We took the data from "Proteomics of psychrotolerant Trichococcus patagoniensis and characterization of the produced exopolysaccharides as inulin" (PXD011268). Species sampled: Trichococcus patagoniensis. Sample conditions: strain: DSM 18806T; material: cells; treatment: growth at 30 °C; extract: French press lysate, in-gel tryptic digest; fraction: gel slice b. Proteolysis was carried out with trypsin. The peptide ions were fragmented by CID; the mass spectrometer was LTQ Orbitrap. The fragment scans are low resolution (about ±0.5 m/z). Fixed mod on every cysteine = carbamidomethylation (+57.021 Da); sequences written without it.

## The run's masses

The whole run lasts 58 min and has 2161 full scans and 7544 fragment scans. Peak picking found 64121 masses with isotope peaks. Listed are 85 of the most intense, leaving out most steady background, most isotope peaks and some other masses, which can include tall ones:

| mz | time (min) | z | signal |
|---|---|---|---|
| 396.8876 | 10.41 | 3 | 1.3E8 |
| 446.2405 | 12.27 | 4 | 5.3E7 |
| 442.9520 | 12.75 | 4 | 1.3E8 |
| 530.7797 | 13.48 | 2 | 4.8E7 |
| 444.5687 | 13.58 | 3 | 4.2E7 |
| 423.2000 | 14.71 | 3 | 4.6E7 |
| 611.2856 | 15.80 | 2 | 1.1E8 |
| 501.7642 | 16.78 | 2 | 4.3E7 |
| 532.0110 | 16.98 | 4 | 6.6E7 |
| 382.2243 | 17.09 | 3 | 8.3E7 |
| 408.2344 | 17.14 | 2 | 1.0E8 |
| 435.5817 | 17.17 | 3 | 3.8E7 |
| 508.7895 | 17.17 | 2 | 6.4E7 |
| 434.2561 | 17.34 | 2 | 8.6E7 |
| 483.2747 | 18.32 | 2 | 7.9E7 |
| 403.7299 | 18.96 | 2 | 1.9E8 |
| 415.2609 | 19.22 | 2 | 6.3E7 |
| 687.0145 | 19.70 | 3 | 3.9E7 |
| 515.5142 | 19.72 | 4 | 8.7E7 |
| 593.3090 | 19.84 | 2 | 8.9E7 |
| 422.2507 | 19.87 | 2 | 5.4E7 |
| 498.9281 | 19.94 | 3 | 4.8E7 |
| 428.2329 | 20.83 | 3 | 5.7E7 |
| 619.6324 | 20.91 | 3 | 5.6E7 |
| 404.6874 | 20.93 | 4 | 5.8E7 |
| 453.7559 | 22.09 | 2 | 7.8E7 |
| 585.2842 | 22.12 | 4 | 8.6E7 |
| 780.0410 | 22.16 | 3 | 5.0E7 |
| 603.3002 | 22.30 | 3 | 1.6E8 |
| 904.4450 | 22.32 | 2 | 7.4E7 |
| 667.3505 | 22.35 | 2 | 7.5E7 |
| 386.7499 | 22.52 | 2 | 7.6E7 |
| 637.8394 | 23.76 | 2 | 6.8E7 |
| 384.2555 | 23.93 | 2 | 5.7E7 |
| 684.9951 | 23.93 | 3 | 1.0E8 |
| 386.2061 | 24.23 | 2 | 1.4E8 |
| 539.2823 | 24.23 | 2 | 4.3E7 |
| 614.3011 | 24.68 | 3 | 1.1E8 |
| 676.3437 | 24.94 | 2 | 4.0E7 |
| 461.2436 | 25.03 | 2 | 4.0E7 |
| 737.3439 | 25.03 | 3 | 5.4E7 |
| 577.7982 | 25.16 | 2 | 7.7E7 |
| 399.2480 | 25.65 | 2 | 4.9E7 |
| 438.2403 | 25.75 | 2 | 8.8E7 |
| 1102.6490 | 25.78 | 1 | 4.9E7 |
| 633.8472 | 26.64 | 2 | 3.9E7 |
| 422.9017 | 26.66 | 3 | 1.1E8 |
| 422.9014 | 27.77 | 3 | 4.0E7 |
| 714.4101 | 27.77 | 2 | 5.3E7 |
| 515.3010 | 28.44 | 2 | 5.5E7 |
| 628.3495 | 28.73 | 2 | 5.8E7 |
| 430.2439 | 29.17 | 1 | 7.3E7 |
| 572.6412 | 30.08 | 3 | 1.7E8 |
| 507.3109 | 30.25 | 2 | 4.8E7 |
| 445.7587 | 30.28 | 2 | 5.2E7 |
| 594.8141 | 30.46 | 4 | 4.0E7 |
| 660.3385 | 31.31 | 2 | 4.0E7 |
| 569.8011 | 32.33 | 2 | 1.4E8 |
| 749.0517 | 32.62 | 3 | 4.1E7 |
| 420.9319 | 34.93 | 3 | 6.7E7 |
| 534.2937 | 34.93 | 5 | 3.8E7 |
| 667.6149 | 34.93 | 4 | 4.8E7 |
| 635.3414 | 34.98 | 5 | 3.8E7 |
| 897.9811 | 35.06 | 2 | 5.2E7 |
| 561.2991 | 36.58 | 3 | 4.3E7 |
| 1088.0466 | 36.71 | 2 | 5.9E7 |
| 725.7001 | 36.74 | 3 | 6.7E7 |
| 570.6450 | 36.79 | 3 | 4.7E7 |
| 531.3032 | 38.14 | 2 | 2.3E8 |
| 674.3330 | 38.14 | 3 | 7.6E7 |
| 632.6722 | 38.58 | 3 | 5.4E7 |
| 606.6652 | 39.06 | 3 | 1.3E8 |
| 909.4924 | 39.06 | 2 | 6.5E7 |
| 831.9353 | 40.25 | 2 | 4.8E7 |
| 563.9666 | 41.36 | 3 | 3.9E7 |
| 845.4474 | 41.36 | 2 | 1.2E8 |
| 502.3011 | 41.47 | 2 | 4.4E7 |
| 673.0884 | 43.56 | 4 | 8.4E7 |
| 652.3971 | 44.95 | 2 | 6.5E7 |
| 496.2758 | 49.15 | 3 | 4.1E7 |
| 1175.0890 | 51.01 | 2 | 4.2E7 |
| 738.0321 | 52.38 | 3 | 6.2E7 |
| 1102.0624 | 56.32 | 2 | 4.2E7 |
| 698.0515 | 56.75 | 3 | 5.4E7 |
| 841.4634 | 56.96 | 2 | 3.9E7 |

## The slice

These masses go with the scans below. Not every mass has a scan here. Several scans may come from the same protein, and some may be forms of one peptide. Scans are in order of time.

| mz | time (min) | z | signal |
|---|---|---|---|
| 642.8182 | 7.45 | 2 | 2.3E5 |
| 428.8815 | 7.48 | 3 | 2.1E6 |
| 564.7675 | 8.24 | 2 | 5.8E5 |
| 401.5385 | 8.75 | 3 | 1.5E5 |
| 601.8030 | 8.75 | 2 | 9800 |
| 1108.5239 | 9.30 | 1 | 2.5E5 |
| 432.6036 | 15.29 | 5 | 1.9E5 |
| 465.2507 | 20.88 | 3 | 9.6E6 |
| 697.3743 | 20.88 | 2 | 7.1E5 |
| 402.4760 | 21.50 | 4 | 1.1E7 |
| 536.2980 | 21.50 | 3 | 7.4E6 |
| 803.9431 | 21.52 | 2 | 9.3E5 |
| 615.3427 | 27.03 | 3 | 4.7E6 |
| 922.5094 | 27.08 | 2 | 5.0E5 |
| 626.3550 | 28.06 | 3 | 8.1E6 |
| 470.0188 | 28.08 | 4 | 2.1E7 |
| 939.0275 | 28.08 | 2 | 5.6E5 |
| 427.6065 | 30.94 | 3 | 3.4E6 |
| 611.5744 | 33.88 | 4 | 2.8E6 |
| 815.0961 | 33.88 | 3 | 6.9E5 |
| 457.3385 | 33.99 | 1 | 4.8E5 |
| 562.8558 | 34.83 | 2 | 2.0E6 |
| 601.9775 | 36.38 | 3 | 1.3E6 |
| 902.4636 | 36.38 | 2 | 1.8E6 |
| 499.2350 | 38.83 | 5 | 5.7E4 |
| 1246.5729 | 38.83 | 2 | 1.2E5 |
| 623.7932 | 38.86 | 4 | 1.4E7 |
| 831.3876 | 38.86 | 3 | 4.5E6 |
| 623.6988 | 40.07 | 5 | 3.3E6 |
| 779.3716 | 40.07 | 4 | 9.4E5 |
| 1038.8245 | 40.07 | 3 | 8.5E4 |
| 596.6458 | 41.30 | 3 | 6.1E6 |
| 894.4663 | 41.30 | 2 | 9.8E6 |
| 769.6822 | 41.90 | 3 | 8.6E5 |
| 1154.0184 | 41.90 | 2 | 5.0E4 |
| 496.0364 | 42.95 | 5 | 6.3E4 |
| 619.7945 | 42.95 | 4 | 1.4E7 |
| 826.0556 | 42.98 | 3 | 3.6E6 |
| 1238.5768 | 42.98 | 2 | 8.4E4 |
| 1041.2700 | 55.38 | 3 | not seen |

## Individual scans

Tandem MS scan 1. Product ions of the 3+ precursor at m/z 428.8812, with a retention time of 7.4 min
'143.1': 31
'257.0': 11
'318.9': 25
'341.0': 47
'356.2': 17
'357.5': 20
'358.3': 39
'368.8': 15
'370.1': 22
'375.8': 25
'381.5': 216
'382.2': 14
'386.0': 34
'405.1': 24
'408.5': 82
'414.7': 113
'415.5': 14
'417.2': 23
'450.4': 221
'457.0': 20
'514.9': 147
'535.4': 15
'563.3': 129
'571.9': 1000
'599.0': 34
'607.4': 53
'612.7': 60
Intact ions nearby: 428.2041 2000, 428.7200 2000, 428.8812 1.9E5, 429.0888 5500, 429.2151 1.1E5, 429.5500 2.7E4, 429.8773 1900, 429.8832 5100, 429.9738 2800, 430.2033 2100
Proposed sequence: AANEAPAAEERR
Chance of being right: 90%
Protein: SSU ribosomal protein S1P (C8U37_10772, A0A2T5ILJ9)
Fragment ions: 414.7 (y7++) | 450.4 (y8++) | 514.9 (y9++) | 571.9 (y10++) | 381.5 (y10+++) | 143.1 (b2) | 386.0 (b4)

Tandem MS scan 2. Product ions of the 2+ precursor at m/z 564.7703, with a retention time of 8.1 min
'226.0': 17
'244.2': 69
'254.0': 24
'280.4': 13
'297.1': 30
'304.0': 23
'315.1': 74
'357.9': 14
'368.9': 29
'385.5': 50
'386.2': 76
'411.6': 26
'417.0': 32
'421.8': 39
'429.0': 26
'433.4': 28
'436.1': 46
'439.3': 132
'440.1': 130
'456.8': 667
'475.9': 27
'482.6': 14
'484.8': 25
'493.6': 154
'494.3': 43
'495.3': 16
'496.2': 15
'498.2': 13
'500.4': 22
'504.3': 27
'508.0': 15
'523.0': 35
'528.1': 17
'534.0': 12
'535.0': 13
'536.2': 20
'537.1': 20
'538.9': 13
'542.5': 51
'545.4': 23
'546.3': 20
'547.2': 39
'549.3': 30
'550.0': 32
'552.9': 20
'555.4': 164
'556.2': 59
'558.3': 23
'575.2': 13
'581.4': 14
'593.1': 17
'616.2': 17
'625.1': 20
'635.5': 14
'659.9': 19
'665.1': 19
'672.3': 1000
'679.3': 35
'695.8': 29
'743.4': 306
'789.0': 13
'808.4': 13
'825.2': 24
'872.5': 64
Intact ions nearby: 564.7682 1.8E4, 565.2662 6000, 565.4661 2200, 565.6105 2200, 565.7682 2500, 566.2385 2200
Proposed sequence: AANEAPAAEER
Chance of being right: 99%
Protein: SSU ribosomal protein S1P (C8U37_10772, A0A2T5ILJ9)
Fragment ions: 433.4 (y3) | 504.3 (y4) | 672.3 (y6) | 743.4 (y7) | 872.5 (y8) | 493.6 (y9++) | 386.2 (b4) | 558.3 (y5-NH3) | 439.3 (b5-H2O) | 536.2 (b6-H2O) | 679.3 (b8-NH3) | 555.4 (precursor-H2O++)

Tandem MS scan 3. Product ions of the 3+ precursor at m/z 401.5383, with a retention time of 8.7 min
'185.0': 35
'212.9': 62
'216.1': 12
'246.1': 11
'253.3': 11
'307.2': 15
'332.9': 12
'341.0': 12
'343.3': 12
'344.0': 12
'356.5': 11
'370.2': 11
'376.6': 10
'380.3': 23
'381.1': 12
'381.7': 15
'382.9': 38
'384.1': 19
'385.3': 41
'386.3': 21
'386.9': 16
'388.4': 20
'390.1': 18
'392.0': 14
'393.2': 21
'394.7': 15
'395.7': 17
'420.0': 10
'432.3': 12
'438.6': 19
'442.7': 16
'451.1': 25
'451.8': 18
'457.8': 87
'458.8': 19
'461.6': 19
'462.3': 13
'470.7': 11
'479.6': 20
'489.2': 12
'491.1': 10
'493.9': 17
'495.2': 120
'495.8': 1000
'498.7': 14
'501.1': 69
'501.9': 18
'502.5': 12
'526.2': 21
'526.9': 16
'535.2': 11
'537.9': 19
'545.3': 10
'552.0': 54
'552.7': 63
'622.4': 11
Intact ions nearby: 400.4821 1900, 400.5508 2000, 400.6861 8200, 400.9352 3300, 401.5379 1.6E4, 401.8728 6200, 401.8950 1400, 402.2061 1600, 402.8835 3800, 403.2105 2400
Proposed sequence: VLDAKEDEQR
Chance of being right: 90%
Protein: SSU ribosomal protein S1P (C8U37_10772, A0A2T5ILJ9)
Fragment ions: 495.8 (y8++)

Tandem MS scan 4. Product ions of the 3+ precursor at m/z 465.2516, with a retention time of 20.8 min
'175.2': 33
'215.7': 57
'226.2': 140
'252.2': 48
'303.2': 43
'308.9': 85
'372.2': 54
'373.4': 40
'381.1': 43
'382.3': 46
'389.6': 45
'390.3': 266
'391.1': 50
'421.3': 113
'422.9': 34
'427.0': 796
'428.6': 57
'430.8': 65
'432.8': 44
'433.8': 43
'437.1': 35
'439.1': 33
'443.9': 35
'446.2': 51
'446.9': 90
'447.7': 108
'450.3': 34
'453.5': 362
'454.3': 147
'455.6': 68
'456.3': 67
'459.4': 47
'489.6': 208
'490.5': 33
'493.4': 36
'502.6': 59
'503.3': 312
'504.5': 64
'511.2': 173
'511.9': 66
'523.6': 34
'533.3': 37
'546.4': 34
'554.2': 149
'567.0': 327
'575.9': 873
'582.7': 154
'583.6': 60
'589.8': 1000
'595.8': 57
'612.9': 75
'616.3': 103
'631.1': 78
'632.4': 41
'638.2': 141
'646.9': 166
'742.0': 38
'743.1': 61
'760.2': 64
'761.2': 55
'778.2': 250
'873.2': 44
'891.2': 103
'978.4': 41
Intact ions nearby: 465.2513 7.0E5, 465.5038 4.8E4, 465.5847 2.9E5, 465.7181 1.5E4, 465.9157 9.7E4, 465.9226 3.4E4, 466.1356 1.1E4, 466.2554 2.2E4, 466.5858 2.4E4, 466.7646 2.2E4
Proposed sequence: DKENGSFLLSKR
Chance of being right: 99%
Protein: SSU ribosomal protein S1P (C8U37_10772, A0A2T5ILJ9)
Fragment ions: 175.2 (y1) | 303.2 (y2) | 390.3 (y3) | 503.3 (y4) | 616.3 (y5) | 308.9 (y5++) | 382.3 (y6++) | 511.2 (y9++) | 575.9 (y10++) | 427.0 (y11+++) | 631.1 (b6) | 778.2 (b7) | 389.6 (b7++) | 891.2 (b8) | 546.4 (b10++) | 372.2 (y3-H2O) | 567.0 (y10-H2O++) | 226.2 (b2-H2O) | 391.1 (y3 13C) | 504.5 (y4 13C)

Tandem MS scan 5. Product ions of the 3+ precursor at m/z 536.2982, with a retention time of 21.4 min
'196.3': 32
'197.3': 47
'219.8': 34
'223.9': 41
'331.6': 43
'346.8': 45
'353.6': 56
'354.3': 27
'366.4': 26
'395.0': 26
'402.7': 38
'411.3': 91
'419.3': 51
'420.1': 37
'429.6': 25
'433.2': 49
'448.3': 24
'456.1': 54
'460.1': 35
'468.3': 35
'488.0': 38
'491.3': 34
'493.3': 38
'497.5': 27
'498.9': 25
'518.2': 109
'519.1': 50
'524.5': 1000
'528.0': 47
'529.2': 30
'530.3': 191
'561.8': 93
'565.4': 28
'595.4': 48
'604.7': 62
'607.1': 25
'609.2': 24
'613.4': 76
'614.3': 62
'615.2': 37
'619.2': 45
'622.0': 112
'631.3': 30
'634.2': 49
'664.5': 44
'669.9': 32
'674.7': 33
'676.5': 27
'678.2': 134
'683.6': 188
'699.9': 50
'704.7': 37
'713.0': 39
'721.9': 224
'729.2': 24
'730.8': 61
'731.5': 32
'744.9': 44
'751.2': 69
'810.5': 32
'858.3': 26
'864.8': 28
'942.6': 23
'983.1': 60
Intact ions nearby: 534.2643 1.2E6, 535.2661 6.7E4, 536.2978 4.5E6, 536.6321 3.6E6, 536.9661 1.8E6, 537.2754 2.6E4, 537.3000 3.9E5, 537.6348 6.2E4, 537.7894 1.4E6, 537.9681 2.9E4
Proposed sequence: QIKDKENGSFLLSK
Chance of being right: 99%
Protein: SSU ribosomal protein S1P (C8U37_10772, A0A2T5ILJ9)
Fragment ions: 433.2 (y8++) | 561.8 (y10++) | 683.6 (y12++) | 613.4 (b5) | 595.4 (b5-H2O) | 622.0 (b11-H2O++) | 721.9 (b13-H2O++) | 530.3 (precursor-H2O+++)

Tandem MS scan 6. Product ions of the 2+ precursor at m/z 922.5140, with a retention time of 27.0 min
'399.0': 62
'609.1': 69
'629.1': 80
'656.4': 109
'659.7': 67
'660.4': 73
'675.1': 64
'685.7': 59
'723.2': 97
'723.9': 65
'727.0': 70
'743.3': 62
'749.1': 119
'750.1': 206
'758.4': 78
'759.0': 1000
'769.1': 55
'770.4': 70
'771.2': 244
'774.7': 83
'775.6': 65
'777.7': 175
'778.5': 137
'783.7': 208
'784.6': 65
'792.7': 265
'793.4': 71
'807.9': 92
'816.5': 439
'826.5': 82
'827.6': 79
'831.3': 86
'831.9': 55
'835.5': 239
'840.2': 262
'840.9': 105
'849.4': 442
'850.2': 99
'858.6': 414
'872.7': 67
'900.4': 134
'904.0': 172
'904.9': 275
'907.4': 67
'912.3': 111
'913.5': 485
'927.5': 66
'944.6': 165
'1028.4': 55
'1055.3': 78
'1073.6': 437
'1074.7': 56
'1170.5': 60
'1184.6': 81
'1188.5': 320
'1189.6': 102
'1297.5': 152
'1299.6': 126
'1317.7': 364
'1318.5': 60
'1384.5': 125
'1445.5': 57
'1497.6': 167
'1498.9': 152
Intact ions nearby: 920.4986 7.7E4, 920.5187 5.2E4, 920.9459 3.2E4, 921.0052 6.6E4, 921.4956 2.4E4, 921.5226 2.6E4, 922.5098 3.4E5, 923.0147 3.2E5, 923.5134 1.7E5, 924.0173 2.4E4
Proposed sequence: VLDAKEDEQRLSLSIK
Chance of being right: 99%
Protein: SSU ribosomal protein S1P (C8U37_10772, A0A2T5ILJ9)
Fragment ions: 660.4 (y6) | 816.5 (y7) | 944.6 (y8) | 1073.6 (y9) | 1188.5 (y10) | 1317.7 (y11) | 1445.5 (y12) | 723.2 (y12++) | 759.0 (y13++) | 399.0 (b4) | 656.4 (b6) | 771.2 (b7) | 900.4 (b8) | 1028.4 (b9) | 1184.6 (b10) | 1297.5 (b11) | 1384.5 (b12) | 1497.6 (b13) | 849.4 (b15++) | 927.5 (y8-NH3) | 1170.5 (y10-H2O) | 1299.6 (y11-H2O) | 743.3 (a7) | 913.5 (precursor-H2O++) | 1074.7 (y9 13C) | 1189.6 (y10 13C) | 1318.5 (y11 13C)

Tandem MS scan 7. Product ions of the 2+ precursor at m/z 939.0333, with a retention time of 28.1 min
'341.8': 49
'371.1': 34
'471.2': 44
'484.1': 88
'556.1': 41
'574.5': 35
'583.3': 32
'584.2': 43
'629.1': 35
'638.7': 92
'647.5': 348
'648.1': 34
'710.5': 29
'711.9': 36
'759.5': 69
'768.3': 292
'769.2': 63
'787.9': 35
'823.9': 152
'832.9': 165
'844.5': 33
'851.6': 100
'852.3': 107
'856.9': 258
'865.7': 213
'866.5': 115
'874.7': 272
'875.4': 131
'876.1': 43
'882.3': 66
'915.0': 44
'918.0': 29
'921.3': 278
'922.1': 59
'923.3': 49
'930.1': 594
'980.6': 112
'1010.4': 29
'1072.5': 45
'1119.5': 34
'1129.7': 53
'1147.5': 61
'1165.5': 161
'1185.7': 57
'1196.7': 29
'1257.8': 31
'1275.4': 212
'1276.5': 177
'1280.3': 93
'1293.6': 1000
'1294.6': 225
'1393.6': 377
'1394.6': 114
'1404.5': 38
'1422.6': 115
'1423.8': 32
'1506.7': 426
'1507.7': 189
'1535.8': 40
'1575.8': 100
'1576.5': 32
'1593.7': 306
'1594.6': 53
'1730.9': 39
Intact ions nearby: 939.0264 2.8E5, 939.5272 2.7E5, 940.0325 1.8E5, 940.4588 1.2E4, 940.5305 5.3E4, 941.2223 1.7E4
Proposed sequence: IVELEPSENRLILSHK
Chance of being right: 99%
Protein: SSU ribosomal protein S1P (C8U37_10772, A0A2T5ILJ9)
Fragment ions: 371.1 (y3) | 484.1 (y4) | 710.5 (y6) | 980.6 (y8) | 1293.6 (y11) | 647.5 (y11++) | 1422.6 (y12) | 711.9 (y12++) | 1535.8 (y13) | 832.9 (y14++) | 882.3 (y15++) | 584.2 (b5) | 768.3 (b7) | 1393.6 (b12) | 1506.7 (b13) | 1593.7 (b14) | 1730.9 (b15) | 823.9 (y14-H2O++) | 1575.8 (b14-H2O) | 856.9 (b15-H2O++) | 930.1 (precursor-H2O++) | 769.2 (b7 13C) | 1294.6 (y11 13C) | 1394.6 (b12 13C) | 1423.8 (y12 13C) | 1507.7 (b13 13C) | 1594.6 (b14 13C)

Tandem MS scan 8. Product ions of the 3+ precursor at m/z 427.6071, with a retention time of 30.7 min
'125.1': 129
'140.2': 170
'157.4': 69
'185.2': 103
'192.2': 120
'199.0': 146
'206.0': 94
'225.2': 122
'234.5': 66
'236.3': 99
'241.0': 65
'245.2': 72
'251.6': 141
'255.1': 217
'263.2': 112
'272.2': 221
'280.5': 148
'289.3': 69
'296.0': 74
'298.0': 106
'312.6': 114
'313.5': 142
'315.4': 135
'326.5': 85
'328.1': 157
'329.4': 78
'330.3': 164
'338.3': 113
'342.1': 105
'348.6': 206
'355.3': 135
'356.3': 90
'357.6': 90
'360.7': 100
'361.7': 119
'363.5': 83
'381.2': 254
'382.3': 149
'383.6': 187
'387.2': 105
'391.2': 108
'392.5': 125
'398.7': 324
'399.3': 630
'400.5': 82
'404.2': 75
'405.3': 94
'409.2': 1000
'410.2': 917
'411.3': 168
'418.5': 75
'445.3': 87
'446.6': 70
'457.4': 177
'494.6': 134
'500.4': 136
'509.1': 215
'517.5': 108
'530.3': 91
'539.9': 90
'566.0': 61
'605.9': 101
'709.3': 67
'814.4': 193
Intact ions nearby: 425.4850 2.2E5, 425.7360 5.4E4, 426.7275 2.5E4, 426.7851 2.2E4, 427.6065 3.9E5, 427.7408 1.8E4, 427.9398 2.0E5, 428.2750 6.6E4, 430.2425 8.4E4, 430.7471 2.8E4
Proposed sequence: APIGAVLTGVVKR
Chance of being right: 90%
Protein: SSU ribosomal protein S1P (C8U37_10772, A0A2T5ILJ9)
Fragment ions: 330.3 (y6++) | 500.4 (y10++) | 404.2 (y12+++) | 255.1 (b6++)

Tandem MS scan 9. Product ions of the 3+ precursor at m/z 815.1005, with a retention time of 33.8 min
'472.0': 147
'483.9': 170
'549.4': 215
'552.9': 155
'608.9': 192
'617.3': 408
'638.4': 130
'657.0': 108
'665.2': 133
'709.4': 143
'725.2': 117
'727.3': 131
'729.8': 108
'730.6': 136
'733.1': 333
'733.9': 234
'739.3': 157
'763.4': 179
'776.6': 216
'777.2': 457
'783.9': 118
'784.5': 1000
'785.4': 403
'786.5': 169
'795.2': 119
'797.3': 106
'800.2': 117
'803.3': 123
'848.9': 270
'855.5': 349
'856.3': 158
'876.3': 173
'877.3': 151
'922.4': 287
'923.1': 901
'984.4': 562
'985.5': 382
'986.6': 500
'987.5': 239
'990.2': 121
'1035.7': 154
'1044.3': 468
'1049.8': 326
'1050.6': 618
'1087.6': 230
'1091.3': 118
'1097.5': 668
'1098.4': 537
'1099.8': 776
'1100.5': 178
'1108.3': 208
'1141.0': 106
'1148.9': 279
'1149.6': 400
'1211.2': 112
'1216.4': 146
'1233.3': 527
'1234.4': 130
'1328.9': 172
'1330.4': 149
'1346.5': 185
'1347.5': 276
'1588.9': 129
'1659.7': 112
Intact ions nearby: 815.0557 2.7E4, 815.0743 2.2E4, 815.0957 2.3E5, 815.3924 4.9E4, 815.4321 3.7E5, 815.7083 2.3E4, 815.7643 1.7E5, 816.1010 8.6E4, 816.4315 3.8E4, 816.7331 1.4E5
Proposed sequence: DIQDKFENNEIIEAPVKDVVK
Chance of being right: 99%
Protein: SSU ribosomal protein S1P (C8U37_10772, A0A2T5ILJ9)
Fragment ions: 855.5 (y8) | 984.4 (y9) | 1097.5 (y10) | 549.4 (y10++) | 727.3 (y13++) | 848.9 (y15++) | 922.4 (y16++) | 986.6 (y17++) | 1044.3 (y18++) | 1108.3 (y19++) | 739.3 (y19+++) | 472.0 (b4) | 876.3 (b7) | 990.2 (b8) | 552.9 (b9++) | 1233.3 (b10) | 617.3 (b10++) | 1346.5 (b11) | 730.6 (b12++) | 795.2 (b13++) | 1659.7 (b14) | 1049.8 (b18++) | 1099.8 (b19++) | 1148.9 (b20++) | 784.5 (y14++ or y7) | 856.3 (y8 13C) | 985.5 (y9 13C) | 1098.4 (y10 13C) | 1234.4 (b10 13C)

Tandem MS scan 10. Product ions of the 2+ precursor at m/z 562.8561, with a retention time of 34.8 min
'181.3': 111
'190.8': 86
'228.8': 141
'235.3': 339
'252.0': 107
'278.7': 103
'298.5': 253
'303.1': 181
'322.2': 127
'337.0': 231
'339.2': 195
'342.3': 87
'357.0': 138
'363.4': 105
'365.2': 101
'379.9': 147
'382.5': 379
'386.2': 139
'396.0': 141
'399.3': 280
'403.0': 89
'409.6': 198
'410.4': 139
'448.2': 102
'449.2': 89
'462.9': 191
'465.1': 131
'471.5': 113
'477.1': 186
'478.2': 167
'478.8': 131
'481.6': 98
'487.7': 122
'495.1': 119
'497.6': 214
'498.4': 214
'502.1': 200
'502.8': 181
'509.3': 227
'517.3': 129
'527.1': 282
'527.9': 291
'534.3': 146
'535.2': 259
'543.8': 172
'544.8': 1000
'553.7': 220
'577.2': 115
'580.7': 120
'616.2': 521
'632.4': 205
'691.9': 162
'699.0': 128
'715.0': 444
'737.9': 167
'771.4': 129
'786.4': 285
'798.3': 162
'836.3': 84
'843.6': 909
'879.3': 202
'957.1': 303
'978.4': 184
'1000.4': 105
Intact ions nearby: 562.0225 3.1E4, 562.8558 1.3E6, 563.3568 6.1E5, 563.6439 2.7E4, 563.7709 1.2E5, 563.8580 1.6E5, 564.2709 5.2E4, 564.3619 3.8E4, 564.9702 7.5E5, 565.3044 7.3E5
Proposed sequence: APIGAVLTGVVK
Chance of being right: 99%
Protein: SSU ribosomal protein S1P (C8U37_10772, A0A2T5ILJ9)
Fragment ions: 616.2 (y6) | 715.0 (y7) | 786.4 (y8) | 843.6 (y9) | 478.8 (y10++) | 339.2 (b4) | 509.3 (b6) | 879.3 (b10) | 978.4 (b11) | 553.7 (precursor-H2O++)

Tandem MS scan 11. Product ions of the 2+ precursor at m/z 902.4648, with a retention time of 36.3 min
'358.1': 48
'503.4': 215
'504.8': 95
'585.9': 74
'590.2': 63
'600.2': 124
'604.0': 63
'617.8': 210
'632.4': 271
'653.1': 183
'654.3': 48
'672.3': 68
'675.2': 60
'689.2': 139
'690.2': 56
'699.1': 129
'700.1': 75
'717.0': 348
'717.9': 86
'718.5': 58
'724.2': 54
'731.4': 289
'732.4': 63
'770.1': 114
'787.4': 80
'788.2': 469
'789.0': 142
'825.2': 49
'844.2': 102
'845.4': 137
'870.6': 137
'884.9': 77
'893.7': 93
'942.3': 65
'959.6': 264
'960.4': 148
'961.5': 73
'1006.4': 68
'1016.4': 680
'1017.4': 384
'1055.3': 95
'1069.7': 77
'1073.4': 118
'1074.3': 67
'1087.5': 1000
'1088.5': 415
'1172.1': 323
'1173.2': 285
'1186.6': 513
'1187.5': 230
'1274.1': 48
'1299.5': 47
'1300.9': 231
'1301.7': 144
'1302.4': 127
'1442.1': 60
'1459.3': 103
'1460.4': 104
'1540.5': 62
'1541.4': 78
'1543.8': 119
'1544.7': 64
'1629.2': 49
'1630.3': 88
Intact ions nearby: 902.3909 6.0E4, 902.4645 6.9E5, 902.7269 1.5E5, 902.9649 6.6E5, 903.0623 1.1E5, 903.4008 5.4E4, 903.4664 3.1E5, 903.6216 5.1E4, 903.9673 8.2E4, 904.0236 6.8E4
Proposed sequence: LM[+15.9949]DELVAGDIVEGTVAR
Chance of being right: 99%
Protein: SSU ribosomal protein S1P (C8U37_10772, A0A2T5ILJ9)
Fragment ions: 503.4 (y5) | 632.4 (y6) | 731.4 (y7) | 844.2 (y8) | 959.6 (y9) | 1016.4 (y10) | 1087.5 (y11) | 1186.6 (y12) | 1299.5 (y13) | 1543.8 (y15) | 717.0 (b6) | 788.2 (b7) | 845.4 (b8) | 1073.4 (b10) | 358.1 (b3-H2O) | 600.2 (b5-H2O) | 699.1 (b6-H2O) | 770.1 (b7-H2O) | 1055.3 (b10-H2O) | 590.2 (a5) | 689.2 (a6) | 893.7 (precursor-H2O++) | 700.1 (b6-H2O 13C) | 717.9 (b6 13C) | 732.4 (y7 13C) | 789.0 (b7 13C) | 1017.4 (y10 13C) | 1074.3 (b10 13C) | 1088.5 (y11 13C) | 1187.5 (y12 13C) | 1544.7 (y15 13C)

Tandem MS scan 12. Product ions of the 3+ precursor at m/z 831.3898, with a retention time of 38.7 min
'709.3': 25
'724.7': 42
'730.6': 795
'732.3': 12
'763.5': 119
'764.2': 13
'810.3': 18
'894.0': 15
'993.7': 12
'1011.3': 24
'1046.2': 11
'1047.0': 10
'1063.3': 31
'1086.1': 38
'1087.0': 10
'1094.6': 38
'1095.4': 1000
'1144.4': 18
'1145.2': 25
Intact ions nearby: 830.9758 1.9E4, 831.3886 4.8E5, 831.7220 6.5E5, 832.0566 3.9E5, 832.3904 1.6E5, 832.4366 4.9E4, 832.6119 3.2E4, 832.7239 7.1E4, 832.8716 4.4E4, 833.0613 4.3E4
Proposed sequence: GFVPASM[+15.9949]VEDHFVEDFSSYKGK
Chance of being right: 90%
Protein: SSU ribosomal protein S1P (C8U37_10772, A0A2T5ILJ9)
Fragment ions: 1011.3 (y17++) | 1095.4 (y19++) | 730.6 (y19+++) | 763.5 (y20+++) | 1086.1 (y19-H2O++)

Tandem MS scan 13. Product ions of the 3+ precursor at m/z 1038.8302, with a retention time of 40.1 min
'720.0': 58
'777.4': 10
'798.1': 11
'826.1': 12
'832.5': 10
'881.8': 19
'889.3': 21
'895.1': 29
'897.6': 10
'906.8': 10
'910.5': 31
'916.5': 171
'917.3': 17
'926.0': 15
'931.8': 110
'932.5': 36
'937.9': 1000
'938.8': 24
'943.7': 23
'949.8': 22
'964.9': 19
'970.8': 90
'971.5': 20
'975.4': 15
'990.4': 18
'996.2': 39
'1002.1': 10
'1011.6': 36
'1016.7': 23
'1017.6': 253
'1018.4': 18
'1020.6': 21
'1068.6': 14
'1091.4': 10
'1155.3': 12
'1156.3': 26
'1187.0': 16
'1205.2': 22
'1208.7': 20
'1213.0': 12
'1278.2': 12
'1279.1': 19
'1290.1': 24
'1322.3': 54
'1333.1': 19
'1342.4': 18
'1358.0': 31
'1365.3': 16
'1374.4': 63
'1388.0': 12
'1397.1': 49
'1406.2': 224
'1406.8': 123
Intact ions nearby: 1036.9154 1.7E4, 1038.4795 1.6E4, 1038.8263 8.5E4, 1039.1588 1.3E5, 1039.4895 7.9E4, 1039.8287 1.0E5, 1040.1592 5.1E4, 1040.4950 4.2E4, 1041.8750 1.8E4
Against scan 12, this peptide measures about 622.32 Da heavier. Moved by the same mass, divided by the ion's charge: that scan's y17++ to 1322.3 (y22++ here), y19++ to 1406.2 (y24++ here), y19+++ to 937.9 (y24+++ here), y20+++ to 970.8 (y25+++ here).
Proposed sequence: GFVPASM[+15.9949]VEDHFVEDFSSYKGKVM[+15.9949]TFK
Chance of being right: 90%
Protein: SSU ribosomal protein S1P (C8U37_10772, A0A2T5ILJ9)
Fragment ions: 720.0 (y12++) | 1205.2 (y20++) | 1322.3 (y22++) | 1358.0 (y23++) | 1406.2 (y24++) | 937.9 (y24+++) | 970.8 (y25+++) | 931.8 (y24-H2O+++) | 916.5 (b9-H2O)

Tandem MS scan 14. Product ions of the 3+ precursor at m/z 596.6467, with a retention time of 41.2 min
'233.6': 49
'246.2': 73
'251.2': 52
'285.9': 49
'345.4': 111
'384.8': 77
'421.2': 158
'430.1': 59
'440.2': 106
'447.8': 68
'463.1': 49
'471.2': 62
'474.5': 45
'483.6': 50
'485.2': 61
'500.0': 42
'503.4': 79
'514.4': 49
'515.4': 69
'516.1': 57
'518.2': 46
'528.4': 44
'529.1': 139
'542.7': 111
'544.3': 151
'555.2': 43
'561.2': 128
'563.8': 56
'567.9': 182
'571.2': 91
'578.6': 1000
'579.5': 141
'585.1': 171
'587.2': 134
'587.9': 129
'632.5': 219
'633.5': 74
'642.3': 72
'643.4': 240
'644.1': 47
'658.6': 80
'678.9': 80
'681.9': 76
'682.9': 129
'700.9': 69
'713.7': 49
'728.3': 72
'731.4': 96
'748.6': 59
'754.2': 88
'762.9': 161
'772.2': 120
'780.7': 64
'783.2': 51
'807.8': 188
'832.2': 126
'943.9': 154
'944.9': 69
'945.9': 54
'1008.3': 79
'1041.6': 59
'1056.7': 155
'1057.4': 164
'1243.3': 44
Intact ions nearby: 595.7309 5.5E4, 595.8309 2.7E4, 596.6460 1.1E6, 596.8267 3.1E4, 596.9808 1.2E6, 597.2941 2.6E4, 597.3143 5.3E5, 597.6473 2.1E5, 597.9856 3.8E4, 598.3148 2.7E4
Relative to scan 11, this peptide measures about 16.00 Da lighter. Recurring here: that scan's y5, y6 and y7. Moved by the same mass: scan 11's b10 to 1057.4.
Proposed sequence: LMDELVAGDIVEGTVAR
Chance of being right: 99%
Protein: SSU ribosomal protein S1P (C8U37_10772, A0A2T5ILJ9)
Fragment ions: 246.2 (y2) | 345.4 (y3) | 503.4 (y5) | 632.5 (y6) | 731.4 (y7) | 544.3 (y11++) | 1057.4 (b10) | 529.1 (b10++) | 578.6 (b11++) | 643.4 (b12++) | 807.8 (b16++) | 485.2 (y5-H2O) | 754.2 (b7-H2O) | 762.9 (b15-H2O++) | 633.5 (y6 13C)

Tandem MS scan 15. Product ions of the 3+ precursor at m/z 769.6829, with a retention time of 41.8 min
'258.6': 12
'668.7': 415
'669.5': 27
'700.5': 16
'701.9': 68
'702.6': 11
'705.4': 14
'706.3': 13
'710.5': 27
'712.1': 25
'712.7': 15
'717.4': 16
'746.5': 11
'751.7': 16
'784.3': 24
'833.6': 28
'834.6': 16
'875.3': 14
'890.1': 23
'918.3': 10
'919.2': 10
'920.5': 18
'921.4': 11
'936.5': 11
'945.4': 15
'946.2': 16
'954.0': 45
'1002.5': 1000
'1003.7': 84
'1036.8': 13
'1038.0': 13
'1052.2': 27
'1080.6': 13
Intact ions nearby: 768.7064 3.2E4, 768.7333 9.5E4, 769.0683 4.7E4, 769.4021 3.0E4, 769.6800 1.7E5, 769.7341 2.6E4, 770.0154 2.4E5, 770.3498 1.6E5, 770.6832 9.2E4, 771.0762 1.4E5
Relative to scan 12, the neutral mass is about 185.12 Da lighter. Moved by the same mass, divided by the ion's charge: that scan's y19++ to 1002.5 (y17++ here), y19+++ to 668.7 (y17+++ here), y20+++ to 701.9 (y18+++ here).
Proposed sequence: GFVPASM[+15.9949]VEDHFVEDFSSYK
Chance of being right: 90%
Protein: SSU ribosomal protein S1P (C8U37_10772, A0A2T5ILJ9)
Fragment ions: 954.0 (y16++) | 1002.5 (y17++) | 668.7 (y17+++) | 1052.2 (y18++) | 701.9 (y18+++)

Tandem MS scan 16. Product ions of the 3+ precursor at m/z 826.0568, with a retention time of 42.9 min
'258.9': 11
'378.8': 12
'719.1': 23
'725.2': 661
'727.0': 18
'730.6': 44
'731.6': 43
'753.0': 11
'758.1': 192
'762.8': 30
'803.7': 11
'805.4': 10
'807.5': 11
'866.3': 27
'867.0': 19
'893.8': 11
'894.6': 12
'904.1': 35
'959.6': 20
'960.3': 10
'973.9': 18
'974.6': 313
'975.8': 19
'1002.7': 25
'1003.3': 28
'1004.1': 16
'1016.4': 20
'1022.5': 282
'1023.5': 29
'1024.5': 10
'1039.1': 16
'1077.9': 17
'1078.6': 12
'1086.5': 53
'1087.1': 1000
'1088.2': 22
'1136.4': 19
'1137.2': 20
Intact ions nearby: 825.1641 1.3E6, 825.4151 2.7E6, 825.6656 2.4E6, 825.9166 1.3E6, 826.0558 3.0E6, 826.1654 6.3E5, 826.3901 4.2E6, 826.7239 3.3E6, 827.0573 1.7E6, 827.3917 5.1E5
Compared with scan 12, the neutral mass is about 16.00 Da lighter. Moved by the same mass, divided by the ion's charge: that scan's y17++ to 1003.3, y19++ to 1087.1, y19+++ to 725.2, y20+++ to 758.1.
Proposed sequence: GFVPASMVEDHFVEDFSSYKGK
Chance of being right: 90%
Protein: SSU ribosomal protein S1P (C8U37_10772, A0A2T5ILJ9)
Fragment ions: 959.6 (y16++) | 1003.3 (y17++) | 1087.1 (y19++) | 725.2 (y19+++) | 758.1 (y20+++)

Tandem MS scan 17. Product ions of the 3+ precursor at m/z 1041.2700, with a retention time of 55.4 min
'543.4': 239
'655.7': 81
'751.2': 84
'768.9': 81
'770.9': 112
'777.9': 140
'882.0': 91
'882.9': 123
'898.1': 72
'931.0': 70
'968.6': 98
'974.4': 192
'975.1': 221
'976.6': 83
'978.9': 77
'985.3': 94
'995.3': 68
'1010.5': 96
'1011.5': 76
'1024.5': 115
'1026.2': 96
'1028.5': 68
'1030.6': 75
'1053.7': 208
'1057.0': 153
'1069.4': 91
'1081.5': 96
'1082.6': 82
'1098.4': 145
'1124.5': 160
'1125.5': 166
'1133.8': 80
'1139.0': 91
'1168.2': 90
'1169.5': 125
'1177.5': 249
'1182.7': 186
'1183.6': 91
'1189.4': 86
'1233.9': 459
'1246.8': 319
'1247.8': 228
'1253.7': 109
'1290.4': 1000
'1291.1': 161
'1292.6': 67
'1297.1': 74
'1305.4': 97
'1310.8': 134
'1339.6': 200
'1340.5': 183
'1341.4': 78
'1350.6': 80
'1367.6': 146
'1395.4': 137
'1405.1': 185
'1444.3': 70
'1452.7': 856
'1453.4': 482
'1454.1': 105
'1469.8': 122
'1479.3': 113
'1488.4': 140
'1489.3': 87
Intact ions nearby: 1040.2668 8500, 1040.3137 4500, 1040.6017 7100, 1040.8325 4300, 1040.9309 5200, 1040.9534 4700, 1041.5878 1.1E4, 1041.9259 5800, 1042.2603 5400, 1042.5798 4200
Proposed sequence: VSLSIKDTLAGPWN[+0.9840]AIAEKAPIGAVLTGVVK with an M+2 precursor
Chance of being right: 55%
Other candidates: other (45%)
Protein: SSU ribosomal protein S1P (C8U37_10772, A0A2T5ILJ9), if the peptide is right
Fragment ions: 1053.7 (y11) | 1124.5 (y12) | 1452.7 (y15) | 1189.4 (y24++) | 1246.8 (y25++) | 1310.8 (y26++) | 1367.6 (y27++) | 978.9 (y29+++) | 1028.5 (b10) | 543.4 (b11++) | 1182.7 (b12) | 777.9 (b15++) | 1010.5 (b10-H2O) | 1139.0 (y23++ or b22++) | 1183.6 (b12 13C)

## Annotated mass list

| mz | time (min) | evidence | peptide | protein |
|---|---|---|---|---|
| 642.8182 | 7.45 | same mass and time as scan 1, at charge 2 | AANEAPAAEERR | SSU ribosomal protein S1P (A0A2T5ILJ9) |
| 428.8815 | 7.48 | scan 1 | AANEAPAAEERR | SSU ribosomal protein S1P (A0A2T5ILJ9) |
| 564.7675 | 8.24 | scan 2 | AANEAPAAEER | SSU ribosomal protein S1P (A0A2T5ILJ9) |
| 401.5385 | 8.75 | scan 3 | VLDAKEDEQR | SSU ribosomal protein S1P (A0A2T5ILJ9) |
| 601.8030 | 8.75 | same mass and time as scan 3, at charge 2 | VLDAKEDEQR | SSU ribosomal protein S1P (A0A2T5ILJ9) |
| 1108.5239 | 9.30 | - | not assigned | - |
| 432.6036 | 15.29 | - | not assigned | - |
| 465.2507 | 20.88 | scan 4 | DKENGSFLLSKR | SSU ribosomal protein S1P (A0A2T5ILJ9) |
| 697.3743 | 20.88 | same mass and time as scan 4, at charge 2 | DKENGSFLLSKR | SSU ribosomal protein S1P (A0A2T5ILJ9) |
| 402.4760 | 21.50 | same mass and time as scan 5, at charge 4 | QIKDKENGSFLLSK | SSU ribosomal protein S1P (A0A2T5ILJ9) |
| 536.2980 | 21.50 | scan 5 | QIKDKENGSFLLSK | SSU ribosomal protein S1P (A0A2T5ILJ9) |
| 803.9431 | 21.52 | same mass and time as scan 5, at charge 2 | QIKDKENGSFLLSK | SSU ribosomal protein S1P (A0A2T5ILJ9) |
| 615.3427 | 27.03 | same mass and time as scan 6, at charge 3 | VLDAKEDEQRLSLSIK | SSU ribosomal protein S1P (A0A2T5ILJ9) |
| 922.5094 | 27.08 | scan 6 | VLDAKEDEQRLSLSIK | SSU ribosomal protein S1P (A0A2T5ILJ9) |
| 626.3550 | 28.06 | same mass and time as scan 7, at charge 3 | IVELEPSENRLILSHK | SSU ribosomal protein S1P (A0A2T5ILJ9) |
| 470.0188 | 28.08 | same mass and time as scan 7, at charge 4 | IVELEPSENRLILSHK | SSU ribosomal protein S1P (A0A2T5ILJ9) |
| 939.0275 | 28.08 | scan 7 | IVELEPSENRLILSHK | SSU ribosomal protein S1P (A0A2T5ILJ9) |
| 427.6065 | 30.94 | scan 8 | APIGAVLTGVVKR | SSU ribosomal protein S1P (A0A2T5ILJ9) |
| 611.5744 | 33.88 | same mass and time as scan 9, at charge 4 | DIQDKFENNEIIEAPVKDVVK | SSU ribosomal protein S1P (A0A2T5ILJ9) |
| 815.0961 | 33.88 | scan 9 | DIQDKFENNEIIEAPVKDVVK | SSU ribosomal protein S1P (A0A2T5ILJ9) |
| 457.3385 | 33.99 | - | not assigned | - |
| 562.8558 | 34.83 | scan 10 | APIGAVLTGVVK | SSU ribosomal protein S1P (A0A2T5ILJ9) |
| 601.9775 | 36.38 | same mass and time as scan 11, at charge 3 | LM[+15.9949]DELVAGDIVEGTVAR | SSU ribosomal protein S1P (A0A2T5ILJ9) |
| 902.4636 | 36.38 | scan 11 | LM[+15.9949]DELVAGDIVEGTVAR | SSU ribosomal protein S1P (A0A2T5ILJ9) |
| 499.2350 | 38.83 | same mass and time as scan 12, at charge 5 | GFVPASM[+15.9949]VEDHFVEDFSSYKGK | SSU ribosomal protein S1P (A0A2T5ILJ9) |
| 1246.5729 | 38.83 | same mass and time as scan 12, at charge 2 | GFVPASM[+15.9949]VEDHFVEDFSSYKGK | SSU ribosomal protein S1P (A0A2T5ILJ9) |
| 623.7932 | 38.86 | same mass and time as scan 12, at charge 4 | GFVPASM[+15.9949]VEDHFVEDFSSYKGK | SSU ribosomal protein S1P (A0A2T5ILJ9) |
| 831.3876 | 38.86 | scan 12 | GFVPASM[+15.9949]VEDHFVEDFSSYKGK | SSU ribosomal protein S1P (A0A2T5ILJ9) |
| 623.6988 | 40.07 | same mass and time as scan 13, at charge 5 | GFVPASM[+15.9949]VEDHFVEDFSSYKGKVM[+15.9949]TFK | SSU ribosomal protein S1P (A0A2T5ILJ9) |
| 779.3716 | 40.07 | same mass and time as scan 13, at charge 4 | GFVPASM[+15.9949]VEDHFVEDFSSYKGKVM[+15.9949]TFK | SSU ribosomal protein S1P (A0A2T5ILJ9) |
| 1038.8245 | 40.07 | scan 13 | GFVPASM[+15.9949]VEDHFVEDFSSYKGKVM[+15.9949]TFK | SSU ribosomal protein S1P (A0A2T5ILJ9) |
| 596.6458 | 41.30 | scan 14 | LMDELVAGDIVEGTVAR | SSU ribosomal protein S1P (A0A2T5ILJ9) |
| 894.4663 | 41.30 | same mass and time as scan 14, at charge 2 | LMDELVAGDIVEGTVAR | SSU ribosomal protein S1P (A0A2T5ILJ9) |
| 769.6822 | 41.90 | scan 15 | GFVPASM[+15.9949]VEDHFVEDFSSYK | SSU ribosomal protein S1P (A0A2T5ILJ9) |
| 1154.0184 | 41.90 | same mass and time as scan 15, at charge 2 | GFVPASM[+15.9949]VEDHFVEDFSSYK | SSU ribosomal protein S1P (A0A2T5ILJ9) |
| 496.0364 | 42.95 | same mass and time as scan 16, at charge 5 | GFVPASMVEDHFVEDFSSYKGK | SSU ribosomal protein S1P (A0A2T5ILJ9) |
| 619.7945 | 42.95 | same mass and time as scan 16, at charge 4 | GFVPASMVEDHFVEDFSSYKGK | SSU ribosomal protein S1P (A0A2T5ILJ9) |
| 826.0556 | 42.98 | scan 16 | GFVPASMVEDHFVEDFSSYKGK | SSU ribosomal protein S1P (A0A2T5ILJ9) |
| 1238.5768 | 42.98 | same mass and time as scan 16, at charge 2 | GFVPASMVEDHFVEDFSSYKGK | SSU ribosomal protein S1P (A0A2T5ILJ9) |
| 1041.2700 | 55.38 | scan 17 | VSLSIKDTLAGPWN[+0.9840]AIAEKAPIGAVLTGVVK with an M+2 precursor (uncertain) | SSU ribosomal protein S1P (A0A2T5ILJ9), if the peptide is right |

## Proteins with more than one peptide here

- Scans 1, 2, 3, 4, 5, 6, 7, 8, 9, 10, 11, 12, 13, 14, 15 and 16: 14 peptides of SSU ribosomal protein S1P (C8U37_10772, A0A2T5ILJ9). These scans cover residues 93-107, 117-137, 148-190, 204-220, 293-305, 350-365 and 371-382 of its 420 residues. Scan 17 may belong here too.